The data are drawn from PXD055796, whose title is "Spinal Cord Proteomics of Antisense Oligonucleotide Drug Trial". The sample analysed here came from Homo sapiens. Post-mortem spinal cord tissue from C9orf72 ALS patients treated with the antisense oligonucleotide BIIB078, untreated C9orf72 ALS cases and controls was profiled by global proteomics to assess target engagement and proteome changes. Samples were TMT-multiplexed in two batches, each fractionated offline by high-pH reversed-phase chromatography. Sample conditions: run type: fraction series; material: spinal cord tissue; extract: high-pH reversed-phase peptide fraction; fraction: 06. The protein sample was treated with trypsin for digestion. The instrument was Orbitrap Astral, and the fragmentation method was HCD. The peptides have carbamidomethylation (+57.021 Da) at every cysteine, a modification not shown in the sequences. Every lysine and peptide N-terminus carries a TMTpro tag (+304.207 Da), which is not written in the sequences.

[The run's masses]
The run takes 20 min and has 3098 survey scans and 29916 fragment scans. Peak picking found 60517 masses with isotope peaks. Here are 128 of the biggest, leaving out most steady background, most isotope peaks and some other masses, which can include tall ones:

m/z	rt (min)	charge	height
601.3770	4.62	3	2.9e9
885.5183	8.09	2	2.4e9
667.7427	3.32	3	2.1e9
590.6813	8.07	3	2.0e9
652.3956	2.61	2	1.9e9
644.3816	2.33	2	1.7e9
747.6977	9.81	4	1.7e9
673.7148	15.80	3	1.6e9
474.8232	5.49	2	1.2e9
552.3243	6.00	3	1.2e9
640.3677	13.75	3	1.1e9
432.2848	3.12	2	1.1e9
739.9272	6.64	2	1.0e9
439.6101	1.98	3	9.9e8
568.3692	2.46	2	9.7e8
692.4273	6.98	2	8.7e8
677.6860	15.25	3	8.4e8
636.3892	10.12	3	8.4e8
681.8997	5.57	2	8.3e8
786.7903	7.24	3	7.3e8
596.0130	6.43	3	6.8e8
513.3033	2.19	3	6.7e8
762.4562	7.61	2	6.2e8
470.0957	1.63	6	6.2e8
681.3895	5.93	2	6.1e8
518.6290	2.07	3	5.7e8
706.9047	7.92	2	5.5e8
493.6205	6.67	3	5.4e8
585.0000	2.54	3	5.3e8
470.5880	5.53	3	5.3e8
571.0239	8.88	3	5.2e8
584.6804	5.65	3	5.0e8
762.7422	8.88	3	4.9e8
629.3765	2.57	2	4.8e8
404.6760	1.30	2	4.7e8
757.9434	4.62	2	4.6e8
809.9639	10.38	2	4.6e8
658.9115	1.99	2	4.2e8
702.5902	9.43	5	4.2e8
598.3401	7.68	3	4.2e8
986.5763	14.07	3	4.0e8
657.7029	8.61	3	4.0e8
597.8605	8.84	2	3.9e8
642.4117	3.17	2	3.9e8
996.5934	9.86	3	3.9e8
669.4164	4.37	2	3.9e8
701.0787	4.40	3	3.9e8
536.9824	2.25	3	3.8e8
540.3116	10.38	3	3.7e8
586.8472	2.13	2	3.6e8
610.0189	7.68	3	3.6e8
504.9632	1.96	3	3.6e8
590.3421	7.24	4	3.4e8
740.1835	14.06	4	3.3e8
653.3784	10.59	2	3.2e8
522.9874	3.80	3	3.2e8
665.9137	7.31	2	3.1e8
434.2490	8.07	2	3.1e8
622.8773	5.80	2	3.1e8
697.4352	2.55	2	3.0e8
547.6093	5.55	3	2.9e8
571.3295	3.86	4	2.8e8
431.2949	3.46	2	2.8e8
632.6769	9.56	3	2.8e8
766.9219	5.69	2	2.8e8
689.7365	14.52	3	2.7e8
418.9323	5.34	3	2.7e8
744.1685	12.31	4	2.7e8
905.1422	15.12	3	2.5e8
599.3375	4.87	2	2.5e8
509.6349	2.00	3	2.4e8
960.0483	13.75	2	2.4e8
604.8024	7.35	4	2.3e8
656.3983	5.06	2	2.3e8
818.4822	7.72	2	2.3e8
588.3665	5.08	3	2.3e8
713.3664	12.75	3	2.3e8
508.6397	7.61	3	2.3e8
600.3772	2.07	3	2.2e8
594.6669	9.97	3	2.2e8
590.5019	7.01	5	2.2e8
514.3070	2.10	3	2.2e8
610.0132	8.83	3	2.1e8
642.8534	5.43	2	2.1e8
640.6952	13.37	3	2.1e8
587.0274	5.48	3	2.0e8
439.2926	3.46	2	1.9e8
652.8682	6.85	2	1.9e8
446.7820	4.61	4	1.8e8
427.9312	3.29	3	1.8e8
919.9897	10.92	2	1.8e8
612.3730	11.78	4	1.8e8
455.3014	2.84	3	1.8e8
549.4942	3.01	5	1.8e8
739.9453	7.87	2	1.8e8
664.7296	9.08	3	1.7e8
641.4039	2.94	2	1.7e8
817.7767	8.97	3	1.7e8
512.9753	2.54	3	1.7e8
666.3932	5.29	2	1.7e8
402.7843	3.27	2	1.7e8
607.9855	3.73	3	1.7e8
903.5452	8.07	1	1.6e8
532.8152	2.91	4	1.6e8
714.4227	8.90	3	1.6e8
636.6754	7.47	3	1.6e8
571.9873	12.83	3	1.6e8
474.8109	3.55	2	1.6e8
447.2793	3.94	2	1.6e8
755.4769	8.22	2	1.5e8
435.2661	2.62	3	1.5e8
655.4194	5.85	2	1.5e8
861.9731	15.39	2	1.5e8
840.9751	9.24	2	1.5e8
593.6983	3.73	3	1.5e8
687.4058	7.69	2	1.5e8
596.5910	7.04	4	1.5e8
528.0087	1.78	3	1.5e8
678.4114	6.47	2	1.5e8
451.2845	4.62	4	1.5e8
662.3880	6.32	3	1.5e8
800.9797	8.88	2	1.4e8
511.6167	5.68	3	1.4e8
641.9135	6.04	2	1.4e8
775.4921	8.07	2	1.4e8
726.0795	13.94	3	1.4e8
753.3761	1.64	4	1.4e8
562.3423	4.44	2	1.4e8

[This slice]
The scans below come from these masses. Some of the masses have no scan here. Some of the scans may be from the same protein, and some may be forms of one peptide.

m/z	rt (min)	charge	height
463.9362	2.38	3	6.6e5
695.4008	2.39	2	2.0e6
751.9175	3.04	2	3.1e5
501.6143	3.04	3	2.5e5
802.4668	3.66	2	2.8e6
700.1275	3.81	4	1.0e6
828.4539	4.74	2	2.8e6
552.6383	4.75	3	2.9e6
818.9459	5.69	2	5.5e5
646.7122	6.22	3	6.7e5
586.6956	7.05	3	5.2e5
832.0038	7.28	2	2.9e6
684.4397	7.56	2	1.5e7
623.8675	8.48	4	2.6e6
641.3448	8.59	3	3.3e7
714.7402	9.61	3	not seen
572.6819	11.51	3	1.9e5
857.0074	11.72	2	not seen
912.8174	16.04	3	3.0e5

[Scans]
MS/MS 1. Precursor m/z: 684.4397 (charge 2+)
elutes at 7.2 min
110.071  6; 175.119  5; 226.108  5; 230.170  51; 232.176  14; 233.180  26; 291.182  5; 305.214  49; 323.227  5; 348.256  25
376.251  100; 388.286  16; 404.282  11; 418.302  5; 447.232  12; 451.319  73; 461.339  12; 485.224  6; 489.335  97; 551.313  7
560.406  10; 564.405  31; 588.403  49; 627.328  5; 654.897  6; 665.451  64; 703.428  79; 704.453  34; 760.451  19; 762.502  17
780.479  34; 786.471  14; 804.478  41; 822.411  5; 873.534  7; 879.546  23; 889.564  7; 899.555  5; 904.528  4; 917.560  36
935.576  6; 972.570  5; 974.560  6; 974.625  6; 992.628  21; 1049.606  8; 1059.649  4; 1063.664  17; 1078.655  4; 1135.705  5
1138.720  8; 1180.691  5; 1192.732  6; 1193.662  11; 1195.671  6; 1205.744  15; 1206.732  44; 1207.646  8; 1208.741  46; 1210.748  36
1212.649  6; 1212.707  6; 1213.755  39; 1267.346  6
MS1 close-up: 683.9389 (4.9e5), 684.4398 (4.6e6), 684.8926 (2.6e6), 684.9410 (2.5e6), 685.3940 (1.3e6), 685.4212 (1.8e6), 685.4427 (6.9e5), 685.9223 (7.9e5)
Call: ALVDTLK [98%]
From: Apolipoprotein B-100 (APOB, P04114) (or a close relative)
Interpreted peaks: 305.214 is intact tag, 348.256 is a1, 376.251 is b1, 451.319 is y1, 461.339 is a2, 489.335 is b2, 560.406 is a3, 564.405 is y2, 588.403 is b3, 665.451 is y3, 703.428 is b4, 780.479 is y4, 786.471 is b5-H2O, 804.478 is b5, 879.546 is y5, 889.564 is a6, 899.555 is b6-H2O, 917.560 is b6, 974.625 is y6-H2O, 992.628 is y6

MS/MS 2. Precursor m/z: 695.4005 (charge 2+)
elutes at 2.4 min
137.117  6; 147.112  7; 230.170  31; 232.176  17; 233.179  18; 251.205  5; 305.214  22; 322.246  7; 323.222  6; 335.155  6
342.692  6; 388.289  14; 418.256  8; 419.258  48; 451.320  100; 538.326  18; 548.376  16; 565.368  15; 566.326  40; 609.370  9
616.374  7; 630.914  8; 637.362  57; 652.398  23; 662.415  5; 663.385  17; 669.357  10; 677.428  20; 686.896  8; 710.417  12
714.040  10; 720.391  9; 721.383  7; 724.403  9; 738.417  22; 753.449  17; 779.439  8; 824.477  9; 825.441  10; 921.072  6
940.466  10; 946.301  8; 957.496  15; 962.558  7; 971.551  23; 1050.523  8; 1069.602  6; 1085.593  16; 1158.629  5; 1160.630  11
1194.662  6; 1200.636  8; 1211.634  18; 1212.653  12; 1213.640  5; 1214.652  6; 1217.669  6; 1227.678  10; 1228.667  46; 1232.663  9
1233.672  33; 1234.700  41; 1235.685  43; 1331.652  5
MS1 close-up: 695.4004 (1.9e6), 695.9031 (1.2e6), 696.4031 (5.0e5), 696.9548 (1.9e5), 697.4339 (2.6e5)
Call: NFATSNK [99%]
From: Apolipoprotein B-100 (APOB, P04114)
Interpreted peaks: 305.214 is intact tag, 419.258 is b1, 451.320 is y1, 538.326 is a2, 565.368 is y2, 566.326 is b2, 609.370 is a3, 637.362 is b3, 652.398 is y3, 686.896 is parent-NH3++, 710.417 is a4, 720.391 is b4-H2O, 721.383 is b4-NH3, 738.417 is b4, 753.449 is y4, 824.477 is y5, 825.441 is b5, 971.551 is y6

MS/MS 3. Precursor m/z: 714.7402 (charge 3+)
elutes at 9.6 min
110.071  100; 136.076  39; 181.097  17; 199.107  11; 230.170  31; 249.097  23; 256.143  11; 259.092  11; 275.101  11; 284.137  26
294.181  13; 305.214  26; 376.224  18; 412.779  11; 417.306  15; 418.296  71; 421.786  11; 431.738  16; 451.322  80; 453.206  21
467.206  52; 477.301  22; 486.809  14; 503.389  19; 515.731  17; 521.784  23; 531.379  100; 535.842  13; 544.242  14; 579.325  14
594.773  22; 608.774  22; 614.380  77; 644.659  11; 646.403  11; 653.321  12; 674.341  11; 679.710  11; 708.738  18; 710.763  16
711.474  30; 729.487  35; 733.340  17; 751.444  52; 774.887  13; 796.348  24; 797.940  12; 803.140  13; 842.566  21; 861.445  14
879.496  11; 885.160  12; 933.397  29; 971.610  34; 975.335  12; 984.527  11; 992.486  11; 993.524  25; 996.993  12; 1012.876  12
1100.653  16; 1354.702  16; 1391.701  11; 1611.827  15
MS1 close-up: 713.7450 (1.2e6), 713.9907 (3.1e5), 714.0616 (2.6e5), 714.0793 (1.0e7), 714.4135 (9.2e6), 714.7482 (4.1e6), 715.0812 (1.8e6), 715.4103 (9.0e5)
Call: IIPTLEEYQHYK [99%]
From: Isoform 3 of Heterogeneous nuclear ribonucleoprotein K (HNRNPK, P61978-3)
Interpreted peaks: 110.071 is imm(H), 136.076 is imm(Y), 181.097 is internal PT-H2O, 199.107 is internal PT, 259.092 is internal EE, 305.214 is intact tag, 376.224 is y3++, 418.296 is b1, 431.738 is y4-NH3++, 451.322 is y1, 503.389 is a2, 521.784 is y5++, 531.379 is b2, 614.380 is y2, 708.738 is parent-H2O+++, 711.474 is b4-H2O, 729.487 is b4, 733.340 is internal PTLEEY, 751.444 is y3, 842.566 is b5, 879.496 is y4, 971.610 is b6, 1100.653 is b7, 1611.827 is y10

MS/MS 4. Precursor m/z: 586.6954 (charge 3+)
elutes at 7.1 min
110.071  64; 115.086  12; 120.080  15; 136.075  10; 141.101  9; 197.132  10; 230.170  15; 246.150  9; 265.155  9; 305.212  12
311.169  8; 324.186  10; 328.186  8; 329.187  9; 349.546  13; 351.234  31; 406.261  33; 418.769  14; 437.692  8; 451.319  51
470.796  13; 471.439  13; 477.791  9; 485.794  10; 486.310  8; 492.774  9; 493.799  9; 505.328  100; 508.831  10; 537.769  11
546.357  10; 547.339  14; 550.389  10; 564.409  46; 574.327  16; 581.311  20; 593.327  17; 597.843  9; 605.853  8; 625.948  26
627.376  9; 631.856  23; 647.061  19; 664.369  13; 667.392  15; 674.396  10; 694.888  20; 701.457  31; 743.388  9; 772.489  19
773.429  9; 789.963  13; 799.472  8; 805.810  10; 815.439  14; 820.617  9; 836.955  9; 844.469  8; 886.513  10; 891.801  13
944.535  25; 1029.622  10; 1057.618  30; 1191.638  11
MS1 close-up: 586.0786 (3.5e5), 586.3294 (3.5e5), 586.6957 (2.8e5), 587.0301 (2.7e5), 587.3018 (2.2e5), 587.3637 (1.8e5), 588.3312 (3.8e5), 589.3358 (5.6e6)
Call: TVPVADGLHLK [99%]
From: N(G),N(G)-dimethylarginine dimethylaminohydrolase 1 (DDAH1, O94760)
Interpreted peaks: 110.071 is imm(H), 305.212 is intact tag, 351.234 is y3++, 406.261 is b1, 451.319 is y1, 493.799 is y6++, 505.328 is b2, 564.409 is y2, 597.843 is b9++, 627.376 is y9++, 701.457 is b4, 772.489 is b5, 944.535 is b7, 1029.622 is a8, 1057.618 is b8

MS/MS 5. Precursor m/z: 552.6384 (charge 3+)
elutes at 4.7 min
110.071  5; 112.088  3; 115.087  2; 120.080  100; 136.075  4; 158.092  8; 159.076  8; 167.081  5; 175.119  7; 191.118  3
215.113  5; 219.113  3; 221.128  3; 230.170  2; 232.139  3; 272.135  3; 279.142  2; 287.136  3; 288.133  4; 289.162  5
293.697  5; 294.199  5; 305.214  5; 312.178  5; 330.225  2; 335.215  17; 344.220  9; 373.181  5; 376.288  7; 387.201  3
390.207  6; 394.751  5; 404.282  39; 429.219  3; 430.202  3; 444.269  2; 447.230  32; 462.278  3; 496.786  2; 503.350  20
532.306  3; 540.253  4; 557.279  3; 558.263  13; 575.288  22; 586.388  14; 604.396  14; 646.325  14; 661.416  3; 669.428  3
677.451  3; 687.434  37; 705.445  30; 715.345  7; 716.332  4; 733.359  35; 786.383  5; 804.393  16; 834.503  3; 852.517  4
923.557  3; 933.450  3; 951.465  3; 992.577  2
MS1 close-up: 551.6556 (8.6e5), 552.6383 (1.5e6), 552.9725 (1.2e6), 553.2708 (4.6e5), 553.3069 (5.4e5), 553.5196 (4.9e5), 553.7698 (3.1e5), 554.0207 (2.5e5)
Call: VVTTFASAQGTGGR [99%]
From: Protein 4.2 (EPB42, P16452)
Interpreted peaks: 112.088 is imm(R-NH3), 120.080 is imm(F), 158.092 is y1-NH3, 159.076 is internal AS, 175.119 is y1, 191.118 is internal FA-CO, 215.113 is y2-NH3, 219.113 is internal FA, 232.139 is y2, 272.135 is y3-NH3, 279.142 is y6-H2O++, 287.136 is internal SAQ, 289.162 is y3, 305.214 is intact tag, 373.181 is y4-NH3, 376.288 is a1, 390.207 is y4, 404.282 is b1, 429.219 is y5-H2O, 430.202 is y5-NH3, 447.230 is y5, 503.350 is b2, 557.279 is y6-H2O, 558.263 is y6-NH3, 575.288 is y6, 586.388 is b3-H2O, 604.396 is b3, 646.325 is y7, 677.451 is a4, 687.434 is b4-H2O, 705.445 is b4, 715.345 is y8-H2O, 716.332 is y8-NH3, 733.359 is y8, 786.383 is y9-H2O, 804.393 is y9, 834.503 is b5-H2O, 852.517 is b5, 923.557 is b6, 933.450 is y10-H2O, 951.465 is y10, 992.577 is b7-H2O

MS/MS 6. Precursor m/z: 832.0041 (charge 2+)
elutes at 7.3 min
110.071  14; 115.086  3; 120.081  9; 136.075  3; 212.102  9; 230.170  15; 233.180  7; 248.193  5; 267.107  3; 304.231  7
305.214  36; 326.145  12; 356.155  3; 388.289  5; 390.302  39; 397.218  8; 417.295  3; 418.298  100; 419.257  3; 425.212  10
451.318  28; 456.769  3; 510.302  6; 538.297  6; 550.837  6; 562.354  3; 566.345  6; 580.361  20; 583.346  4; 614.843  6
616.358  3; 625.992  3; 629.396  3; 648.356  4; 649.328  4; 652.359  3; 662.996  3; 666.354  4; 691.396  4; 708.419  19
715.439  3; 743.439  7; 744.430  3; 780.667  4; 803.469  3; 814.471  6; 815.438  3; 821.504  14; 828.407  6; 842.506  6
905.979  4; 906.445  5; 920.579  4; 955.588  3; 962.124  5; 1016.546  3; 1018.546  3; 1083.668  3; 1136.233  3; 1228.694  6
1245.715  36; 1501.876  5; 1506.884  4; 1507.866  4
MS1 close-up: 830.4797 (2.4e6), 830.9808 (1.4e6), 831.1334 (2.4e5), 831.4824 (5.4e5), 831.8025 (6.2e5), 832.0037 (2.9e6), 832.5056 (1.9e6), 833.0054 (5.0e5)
Call: LPNNVLQEK [99%]
From: Afamin (AFM, P43652)
Interpreted peaks: 212.102 is internal PN, 305.214 is intact tag, 326.145 is internal PNN, 390.302 is a1, 418.298 is b1, 425.212 is internal PNNV, 451.318 is y1, 538.297 is internal PNNVL, 562.354 is y2-H2O, 580.361 is y2, 614.843 is y8-NH3++, 629.396 is b3, 666.354 is internal PNNVLQ, 691.396 is y3-NH3, 708.419 is y3, 715.439 is a4, 743.439 is b4, 821.504 is y4, 842.506 is b5, 920.579 is y5, 955.588 is b6, 1228.694 is y8-NH3, 1245.715 is y8

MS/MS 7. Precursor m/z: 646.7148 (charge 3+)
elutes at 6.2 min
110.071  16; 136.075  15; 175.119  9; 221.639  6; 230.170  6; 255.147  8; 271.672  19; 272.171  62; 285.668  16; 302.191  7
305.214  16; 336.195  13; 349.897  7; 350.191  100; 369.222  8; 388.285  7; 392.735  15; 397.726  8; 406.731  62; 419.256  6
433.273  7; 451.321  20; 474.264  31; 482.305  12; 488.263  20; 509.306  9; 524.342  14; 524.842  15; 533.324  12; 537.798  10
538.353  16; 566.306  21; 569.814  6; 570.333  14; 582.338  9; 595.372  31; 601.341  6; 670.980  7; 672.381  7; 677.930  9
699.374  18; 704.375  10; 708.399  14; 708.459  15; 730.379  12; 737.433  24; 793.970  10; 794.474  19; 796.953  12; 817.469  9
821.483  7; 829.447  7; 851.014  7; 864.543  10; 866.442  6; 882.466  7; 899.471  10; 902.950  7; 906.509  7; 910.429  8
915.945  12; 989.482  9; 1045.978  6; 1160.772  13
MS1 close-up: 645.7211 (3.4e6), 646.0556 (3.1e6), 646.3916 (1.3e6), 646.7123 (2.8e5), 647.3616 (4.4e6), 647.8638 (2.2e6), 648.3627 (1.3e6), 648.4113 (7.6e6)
Call: QHQ[Deamidated]LYVGVLGSK [99%]
From: N(G),N(G)-dimethylarginine dimethylaminohydrolase 1 (DDAH1, O94760)
Interpreted peaks: 110.071 is imm(H), 136.075 is imm(Y), 285.668 is b2++, 305.214 is intact tag, 350.191 is b3++, 397.726 is b4-H2O++, 406.731 is b4++, 433.273 is b1, 451.321 is y1, 482.305 is y7++, 488.263 is b5++, 537.798 is b6++, 538.353 is y2, 566.306 is b7++, 570.333 is b2, 595.372 is y3, 672.381 is b9++, 699.374 is b3, 708.459 is y4, 864.543 is y6

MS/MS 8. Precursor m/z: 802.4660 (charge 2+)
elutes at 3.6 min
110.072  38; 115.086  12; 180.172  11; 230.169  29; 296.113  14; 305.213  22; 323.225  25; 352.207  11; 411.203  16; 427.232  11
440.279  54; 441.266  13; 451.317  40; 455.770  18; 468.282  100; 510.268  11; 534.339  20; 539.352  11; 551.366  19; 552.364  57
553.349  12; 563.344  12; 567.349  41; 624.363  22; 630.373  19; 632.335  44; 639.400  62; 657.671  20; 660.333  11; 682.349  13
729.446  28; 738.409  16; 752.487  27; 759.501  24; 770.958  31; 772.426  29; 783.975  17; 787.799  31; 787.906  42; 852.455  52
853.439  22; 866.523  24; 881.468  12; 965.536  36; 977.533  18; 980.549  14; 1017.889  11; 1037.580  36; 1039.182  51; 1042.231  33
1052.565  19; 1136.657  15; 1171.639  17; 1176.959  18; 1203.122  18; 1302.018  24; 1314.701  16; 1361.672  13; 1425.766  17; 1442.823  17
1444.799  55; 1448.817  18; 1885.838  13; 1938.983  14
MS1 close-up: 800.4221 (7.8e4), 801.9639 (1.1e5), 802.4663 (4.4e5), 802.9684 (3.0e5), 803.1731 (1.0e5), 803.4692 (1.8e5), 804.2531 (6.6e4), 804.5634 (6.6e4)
Call: YVGNNISTK [99%]
From: Protein 4.2 (EPB42, P16452)
Interpreted peaks: 305.213 is intact tag, 440.279 is a1, 451.317 is y1, 468.282 is b1, 539.352 is a2, 552.364 is y2, 567.349 is b2, 624.363 is b3, 639.400 is y3, 738.409 is b4, 752.487 is y4, 852.455 is b5, 866.523 is y5, 965.536 is b6, 1037.580 is y7, 1052.565 is b7, 1136.657 is y8

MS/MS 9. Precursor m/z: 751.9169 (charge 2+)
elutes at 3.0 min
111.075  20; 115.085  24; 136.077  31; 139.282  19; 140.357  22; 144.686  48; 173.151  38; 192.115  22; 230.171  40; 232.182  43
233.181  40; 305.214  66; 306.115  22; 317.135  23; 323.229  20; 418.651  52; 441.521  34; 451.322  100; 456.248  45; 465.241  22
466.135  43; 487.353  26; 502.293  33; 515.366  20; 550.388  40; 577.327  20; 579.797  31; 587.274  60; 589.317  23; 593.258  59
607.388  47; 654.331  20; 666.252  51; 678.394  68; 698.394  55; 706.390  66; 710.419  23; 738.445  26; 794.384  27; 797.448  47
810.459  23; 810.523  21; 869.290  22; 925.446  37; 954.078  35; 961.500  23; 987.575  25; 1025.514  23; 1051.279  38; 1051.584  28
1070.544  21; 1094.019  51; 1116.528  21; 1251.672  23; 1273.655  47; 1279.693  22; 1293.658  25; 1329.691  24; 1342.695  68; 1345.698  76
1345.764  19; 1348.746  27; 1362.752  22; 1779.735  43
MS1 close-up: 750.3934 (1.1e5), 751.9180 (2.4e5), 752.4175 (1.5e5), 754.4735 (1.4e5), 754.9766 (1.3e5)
Call: QSWSVCK [85%] or QSWSCVK [5%]
From: Apolipoprotein B-100 (APOB, P04114)
Interpreted peaks for the leading candidate: 305.214 is intact tag, 451.322 is y1, 502.293 is b2-H2O, 678.394 is a3, 706.390 is b3, 710.419 is y3, 797.448 is y4, 1070.544 is y6

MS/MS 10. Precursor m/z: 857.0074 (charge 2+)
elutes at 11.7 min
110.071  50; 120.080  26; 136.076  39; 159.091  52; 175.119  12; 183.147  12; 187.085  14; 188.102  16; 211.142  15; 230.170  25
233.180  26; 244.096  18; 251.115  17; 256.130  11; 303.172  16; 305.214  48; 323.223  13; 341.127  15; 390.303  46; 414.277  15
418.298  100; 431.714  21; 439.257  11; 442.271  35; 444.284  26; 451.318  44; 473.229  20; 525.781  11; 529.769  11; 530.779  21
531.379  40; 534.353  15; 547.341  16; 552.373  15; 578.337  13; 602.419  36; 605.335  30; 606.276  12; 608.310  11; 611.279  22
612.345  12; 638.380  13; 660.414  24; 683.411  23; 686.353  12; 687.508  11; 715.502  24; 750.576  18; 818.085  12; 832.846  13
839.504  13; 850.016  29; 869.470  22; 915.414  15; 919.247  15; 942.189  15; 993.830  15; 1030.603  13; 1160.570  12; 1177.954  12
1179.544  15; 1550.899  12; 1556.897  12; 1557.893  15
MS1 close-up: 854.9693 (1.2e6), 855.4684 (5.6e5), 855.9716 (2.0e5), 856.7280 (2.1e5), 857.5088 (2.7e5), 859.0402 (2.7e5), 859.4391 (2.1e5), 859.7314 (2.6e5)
Call: ILALEADMTK [99%]
From: Angiomotin-like protein 1 (AMOTL1, Q8IY63) (or a close relative)
Interpreted peaks: 305.214 is intact tag, 390.303 is a1, 418.298 is b1, 451.318 is y1, 531.379 is b2, 534.353 is y2-H2O, 552.373 is y2, 602.419 is b3, 683.411 is y3, 687.508 is a4, 715.502 is b4, 869.470 is y5, 1030.603 is b7

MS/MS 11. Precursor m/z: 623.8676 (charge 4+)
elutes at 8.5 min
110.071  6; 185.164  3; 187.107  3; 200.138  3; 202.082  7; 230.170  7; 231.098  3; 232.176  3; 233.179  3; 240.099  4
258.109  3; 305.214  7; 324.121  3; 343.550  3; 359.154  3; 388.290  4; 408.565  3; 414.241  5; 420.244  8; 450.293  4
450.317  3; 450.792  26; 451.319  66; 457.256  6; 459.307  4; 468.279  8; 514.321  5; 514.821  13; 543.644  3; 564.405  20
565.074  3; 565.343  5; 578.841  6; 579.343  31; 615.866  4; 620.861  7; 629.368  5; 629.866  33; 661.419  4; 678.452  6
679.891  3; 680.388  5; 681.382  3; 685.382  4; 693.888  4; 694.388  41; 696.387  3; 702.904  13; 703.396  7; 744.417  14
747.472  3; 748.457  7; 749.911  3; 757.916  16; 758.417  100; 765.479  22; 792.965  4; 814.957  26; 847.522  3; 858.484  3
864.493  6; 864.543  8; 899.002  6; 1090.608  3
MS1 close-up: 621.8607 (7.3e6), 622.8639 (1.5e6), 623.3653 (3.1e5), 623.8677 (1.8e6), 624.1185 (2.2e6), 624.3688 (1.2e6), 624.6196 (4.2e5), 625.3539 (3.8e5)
Call: YKQETEQLVSNLK [99%]
From: Unconventional myosin-Va (MYO5A, Q9Y4I1)
Interpreted peaks: 187.107 is internal VS, 202.082 is internal SN, 231.098 is internal ET, 240.099 is internal QE-H2O, 258.109 is internal QE, 305.214 is intact tag, 359.154 is internal QET, 450.792 is b2++, 451.319 is y1, 468.279 is b1, 514.821 is b3++, 564.405 is y2, 579.343 is b4++, 620.861 is b5-H2O++, 629.866 is b5++, 661.419 is y3-NH3, 678.452 is y3, 685.382 is b6-H2O++, 694.388 is b6++, 747.472 is y4-H2O, 748.457 is y4-NH3, 749.911 is b7-NH3++, 758.417 is b7++, 765.479 is y4, 814.957 is b8++, 847.522 is y5-NH3, 864.493 is b9++, 864.543 is y5, 899.002 is b10-H2O++

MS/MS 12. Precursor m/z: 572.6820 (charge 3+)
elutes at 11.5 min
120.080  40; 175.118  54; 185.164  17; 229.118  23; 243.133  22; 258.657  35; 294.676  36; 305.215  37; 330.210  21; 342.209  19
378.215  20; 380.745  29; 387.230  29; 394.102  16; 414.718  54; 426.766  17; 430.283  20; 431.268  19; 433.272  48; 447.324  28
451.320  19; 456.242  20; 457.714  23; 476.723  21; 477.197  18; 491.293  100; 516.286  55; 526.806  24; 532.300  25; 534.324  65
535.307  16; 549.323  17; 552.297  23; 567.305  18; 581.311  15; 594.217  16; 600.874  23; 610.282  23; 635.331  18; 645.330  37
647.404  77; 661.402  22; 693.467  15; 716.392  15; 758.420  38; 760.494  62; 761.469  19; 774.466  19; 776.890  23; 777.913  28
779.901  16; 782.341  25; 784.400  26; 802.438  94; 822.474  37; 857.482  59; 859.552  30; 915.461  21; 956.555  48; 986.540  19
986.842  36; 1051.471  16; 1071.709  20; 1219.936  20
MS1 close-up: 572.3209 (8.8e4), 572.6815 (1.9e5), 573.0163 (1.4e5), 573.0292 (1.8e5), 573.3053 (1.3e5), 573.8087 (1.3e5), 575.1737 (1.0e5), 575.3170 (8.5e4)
Call: QTIIVVLENVQR [99%]
From: Apolipoprotein B-100 (APOB, P04114)
Interpreted peaks: 175.118 is y1, 305.215 is intact tag, 433.272 is b1, 456.242 is internal VLEN, 516.286 is y4, 526.806 is y9-NH3++, 534.324 is b2, 645.330 is y5, 647.404 is b3, 758.420 is y6, 760.494 is b4, 857.482 is y7, 859.552 is b5, 956.555 is y8, 1071.709 is b7

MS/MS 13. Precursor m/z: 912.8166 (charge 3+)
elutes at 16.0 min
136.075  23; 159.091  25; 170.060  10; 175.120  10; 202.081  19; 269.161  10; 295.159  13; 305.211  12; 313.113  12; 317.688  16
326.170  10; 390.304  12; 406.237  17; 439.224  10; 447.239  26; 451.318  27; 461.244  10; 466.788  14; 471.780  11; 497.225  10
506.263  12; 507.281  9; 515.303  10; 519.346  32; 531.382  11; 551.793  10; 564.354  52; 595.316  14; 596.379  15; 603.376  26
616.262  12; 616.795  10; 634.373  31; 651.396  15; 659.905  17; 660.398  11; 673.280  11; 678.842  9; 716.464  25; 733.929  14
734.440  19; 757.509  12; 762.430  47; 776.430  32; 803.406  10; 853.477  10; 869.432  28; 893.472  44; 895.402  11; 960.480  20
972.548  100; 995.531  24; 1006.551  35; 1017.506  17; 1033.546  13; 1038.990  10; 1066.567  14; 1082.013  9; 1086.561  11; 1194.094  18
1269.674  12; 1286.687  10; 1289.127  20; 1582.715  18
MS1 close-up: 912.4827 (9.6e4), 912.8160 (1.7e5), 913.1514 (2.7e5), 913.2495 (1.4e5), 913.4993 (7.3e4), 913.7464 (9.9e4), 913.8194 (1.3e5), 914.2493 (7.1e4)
Call: TIDQMLNSELQWPVPDIYLR picked at isotope +1 [99%]
From: Apolipoprotein B-100 (APOB, P04114)
Interpreted peaks: 136.075 is imm(Y), 159.091 is imm(W), 175.120 is y1, 326.170 is internal PDI, 519.346 is b2, 564.354 is y4, 634.373 is b3, 734.440 is a4, 762.430 is b4, 776.430 is y6, 893.472 is b5, 972.548 is y8, 1006.551 is b6, 1269.674 is y10-NH3, 1286.687 is y10

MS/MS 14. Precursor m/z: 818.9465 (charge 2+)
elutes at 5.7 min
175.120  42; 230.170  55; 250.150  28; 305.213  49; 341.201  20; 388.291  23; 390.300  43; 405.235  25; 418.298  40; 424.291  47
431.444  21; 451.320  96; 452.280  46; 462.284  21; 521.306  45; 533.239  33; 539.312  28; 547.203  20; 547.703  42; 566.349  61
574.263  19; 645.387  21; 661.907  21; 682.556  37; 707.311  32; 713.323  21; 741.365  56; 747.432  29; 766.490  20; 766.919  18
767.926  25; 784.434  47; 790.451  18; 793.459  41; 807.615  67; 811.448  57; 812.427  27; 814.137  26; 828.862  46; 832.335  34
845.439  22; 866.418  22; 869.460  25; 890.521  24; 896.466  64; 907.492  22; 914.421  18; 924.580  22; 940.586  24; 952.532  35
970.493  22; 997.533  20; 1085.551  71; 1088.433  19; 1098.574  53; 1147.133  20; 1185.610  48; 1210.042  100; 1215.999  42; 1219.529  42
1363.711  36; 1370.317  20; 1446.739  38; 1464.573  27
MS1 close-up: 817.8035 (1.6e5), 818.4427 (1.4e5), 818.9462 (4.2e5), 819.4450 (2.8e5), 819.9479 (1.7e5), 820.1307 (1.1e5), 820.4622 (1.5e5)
Call: FSCLGTTDK [99%]
From: Protein ILRUN (ILRUN, Q9H6K1)
Interpreted peaks: 305.213 is intact tag, 424.291 is a1, 451.320 is y1, 452.280 is b1, 521.306 is b2-H2O, 539.312 is b2, 566.349 is y2, 784.434 is a4, 812.427 is b4, 869.460 is b5, 970.493 is b6, 1098.574 is y7, 1185.610 is y8

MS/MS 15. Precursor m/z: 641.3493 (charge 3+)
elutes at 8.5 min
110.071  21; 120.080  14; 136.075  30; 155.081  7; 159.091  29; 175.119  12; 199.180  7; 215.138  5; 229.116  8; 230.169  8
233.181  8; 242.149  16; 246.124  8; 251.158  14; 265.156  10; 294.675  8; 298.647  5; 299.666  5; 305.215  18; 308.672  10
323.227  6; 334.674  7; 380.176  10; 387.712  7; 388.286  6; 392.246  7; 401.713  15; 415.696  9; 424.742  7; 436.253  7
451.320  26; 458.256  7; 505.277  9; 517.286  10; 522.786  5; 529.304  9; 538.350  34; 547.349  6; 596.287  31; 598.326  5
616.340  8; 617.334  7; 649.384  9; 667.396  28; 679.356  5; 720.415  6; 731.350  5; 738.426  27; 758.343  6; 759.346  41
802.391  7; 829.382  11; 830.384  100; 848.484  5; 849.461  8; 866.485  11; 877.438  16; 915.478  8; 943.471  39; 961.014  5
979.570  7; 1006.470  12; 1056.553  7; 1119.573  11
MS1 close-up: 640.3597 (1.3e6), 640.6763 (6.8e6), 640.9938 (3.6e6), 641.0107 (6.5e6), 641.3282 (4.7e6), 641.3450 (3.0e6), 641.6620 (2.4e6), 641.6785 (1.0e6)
Call: MCYAIIQAESK [99%]
From: MIF4G domain-containing protein (MIF4GD, A9UHW6)
Interpreted peaks: 136.075 is imm(Y), 242.149 is internal IQ, 305.215 is intact tag, 424.742 is y5-H2O++, 436.253 is b1, 451.320 is y1, 538.350 is y2, 596.287 is b2, 649.384 is y3-H2O, 667.396 is y3, 720.415 is y4-H2O, 731.350 is a3, 738.426 is y4, 759.346 is b3, 802.391 is a4, 830.384 is b4, 848.484 is y5-H2O, 849.461 is y5-NH3, 866.485 is y5, 915.478 is a5, 943.471 is b5, 979.570 is y6, 1056.553 is b6

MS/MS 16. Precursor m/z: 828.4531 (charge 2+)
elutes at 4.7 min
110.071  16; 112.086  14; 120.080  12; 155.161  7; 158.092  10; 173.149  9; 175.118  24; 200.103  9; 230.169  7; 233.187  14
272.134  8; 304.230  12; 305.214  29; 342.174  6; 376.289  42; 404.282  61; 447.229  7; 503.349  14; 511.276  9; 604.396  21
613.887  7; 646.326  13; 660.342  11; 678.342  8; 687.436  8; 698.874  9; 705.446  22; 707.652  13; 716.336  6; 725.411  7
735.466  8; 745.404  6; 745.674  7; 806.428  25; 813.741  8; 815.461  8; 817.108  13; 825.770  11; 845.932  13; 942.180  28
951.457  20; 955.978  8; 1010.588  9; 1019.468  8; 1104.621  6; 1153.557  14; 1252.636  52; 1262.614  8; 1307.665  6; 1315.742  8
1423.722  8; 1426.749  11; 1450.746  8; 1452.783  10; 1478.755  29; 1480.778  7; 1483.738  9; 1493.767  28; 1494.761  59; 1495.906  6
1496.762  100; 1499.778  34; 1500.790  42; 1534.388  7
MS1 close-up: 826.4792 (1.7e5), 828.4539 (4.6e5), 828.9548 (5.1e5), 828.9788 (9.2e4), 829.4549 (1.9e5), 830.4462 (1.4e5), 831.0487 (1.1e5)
The same neutral mass as scan 5, at another charge and at about the same time. Recurring here: that scan's b1, b2, b3, b4, y1, y5, y7 and y10.
Call: VVTTFASAQGTGGR [99%]
From: Protein 4.2 (EPB42, P16452)
Interpreted peaks: 112.086 is imm(R-NH3), 120.080 is imm(F), 158.092 is y1-NH3, 175.118 is y1, 272.134 is y3-NH3, 305.214 is intact tag, 376.289 is a1, 404.282 is b1, 447.229 is y5, 503.349 is b2, 604.396 is b3, 646.326 is y7, 687.436 is b4-H2O, 705.446 is b4, 716.336 is y8-NH3, 951.457 is y10, 1010.588 is b7, 1153.557 is y12, 1252.636 is y13

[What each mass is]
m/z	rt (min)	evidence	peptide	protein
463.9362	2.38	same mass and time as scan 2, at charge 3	NFATSNK	APOB
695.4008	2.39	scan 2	NFATSNK	APOB
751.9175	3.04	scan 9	QSWSVCK	APOB
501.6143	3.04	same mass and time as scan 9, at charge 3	QSWSVCK	APOB
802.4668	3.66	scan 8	YVGNNISTK	EPB42
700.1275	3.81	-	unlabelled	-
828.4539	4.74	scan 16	VVTTFASAQGTGGR	EPB42
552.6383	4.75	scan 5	VVTTFASAQGTGGR	EPB42
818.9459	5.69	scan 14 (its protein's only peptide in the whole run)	FSCLGTTDK	ILRUN (rests on one peptide)
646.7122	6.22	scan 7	QHQ[Deamidated]LYVGVLGSK	DDAH1
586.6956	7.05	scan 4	TVPVADGLHLK	DDAH1
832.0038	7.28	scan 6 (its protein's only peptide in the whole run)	LPNNVLQEK	AFM (rests on one peptide)
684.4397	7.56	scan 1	ALVDTLK	APOB (or a close relative)
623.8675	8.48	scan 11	YKQETEQLVSNLK	MYO5A
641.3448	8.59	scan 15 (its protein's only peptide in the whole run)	MCYAIIQAESK	MIF4GD (rests on one peptide)
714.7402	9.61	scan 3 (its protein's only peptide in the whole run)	IIPTLEEYQHYK	HNRNPK (rests on one peptide)
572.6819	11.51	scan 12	QTIIVVLENVQR	APOB
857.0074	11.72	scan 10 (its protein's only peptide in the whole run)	ILALEADMTK	AMOTL1 (or a close relative) (rests on one peptide)
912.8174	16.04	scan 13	TIDQMLNSELQWPVPDIYLR picked at isotope +1	APOB

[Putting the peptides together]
- Scans 1, 2, 9, 12 and 13: 5 peptides of Apolipoprotein B-100 (APOB, P04114). These scans cover residues 961-967, 1028-1034, 1580-1586, 2086-2097 and 2675-2694 of its 4563 residues. 1 of the peptides could also come from a close relative.
- Scans 4 and 7: 2 peptides of N(G),N(G)-dimethylarginine dimethylaminohydrolase 1 (DDAH1, O94760). These scans cover residues 46-57 and 165-175 of its 285 residues.
- Scans 5, 8 and 16: 2 peptides of Protein 4.2 (EPB42, P16452). These scans cover residues 288-301 and 413-421 of its 691 residues.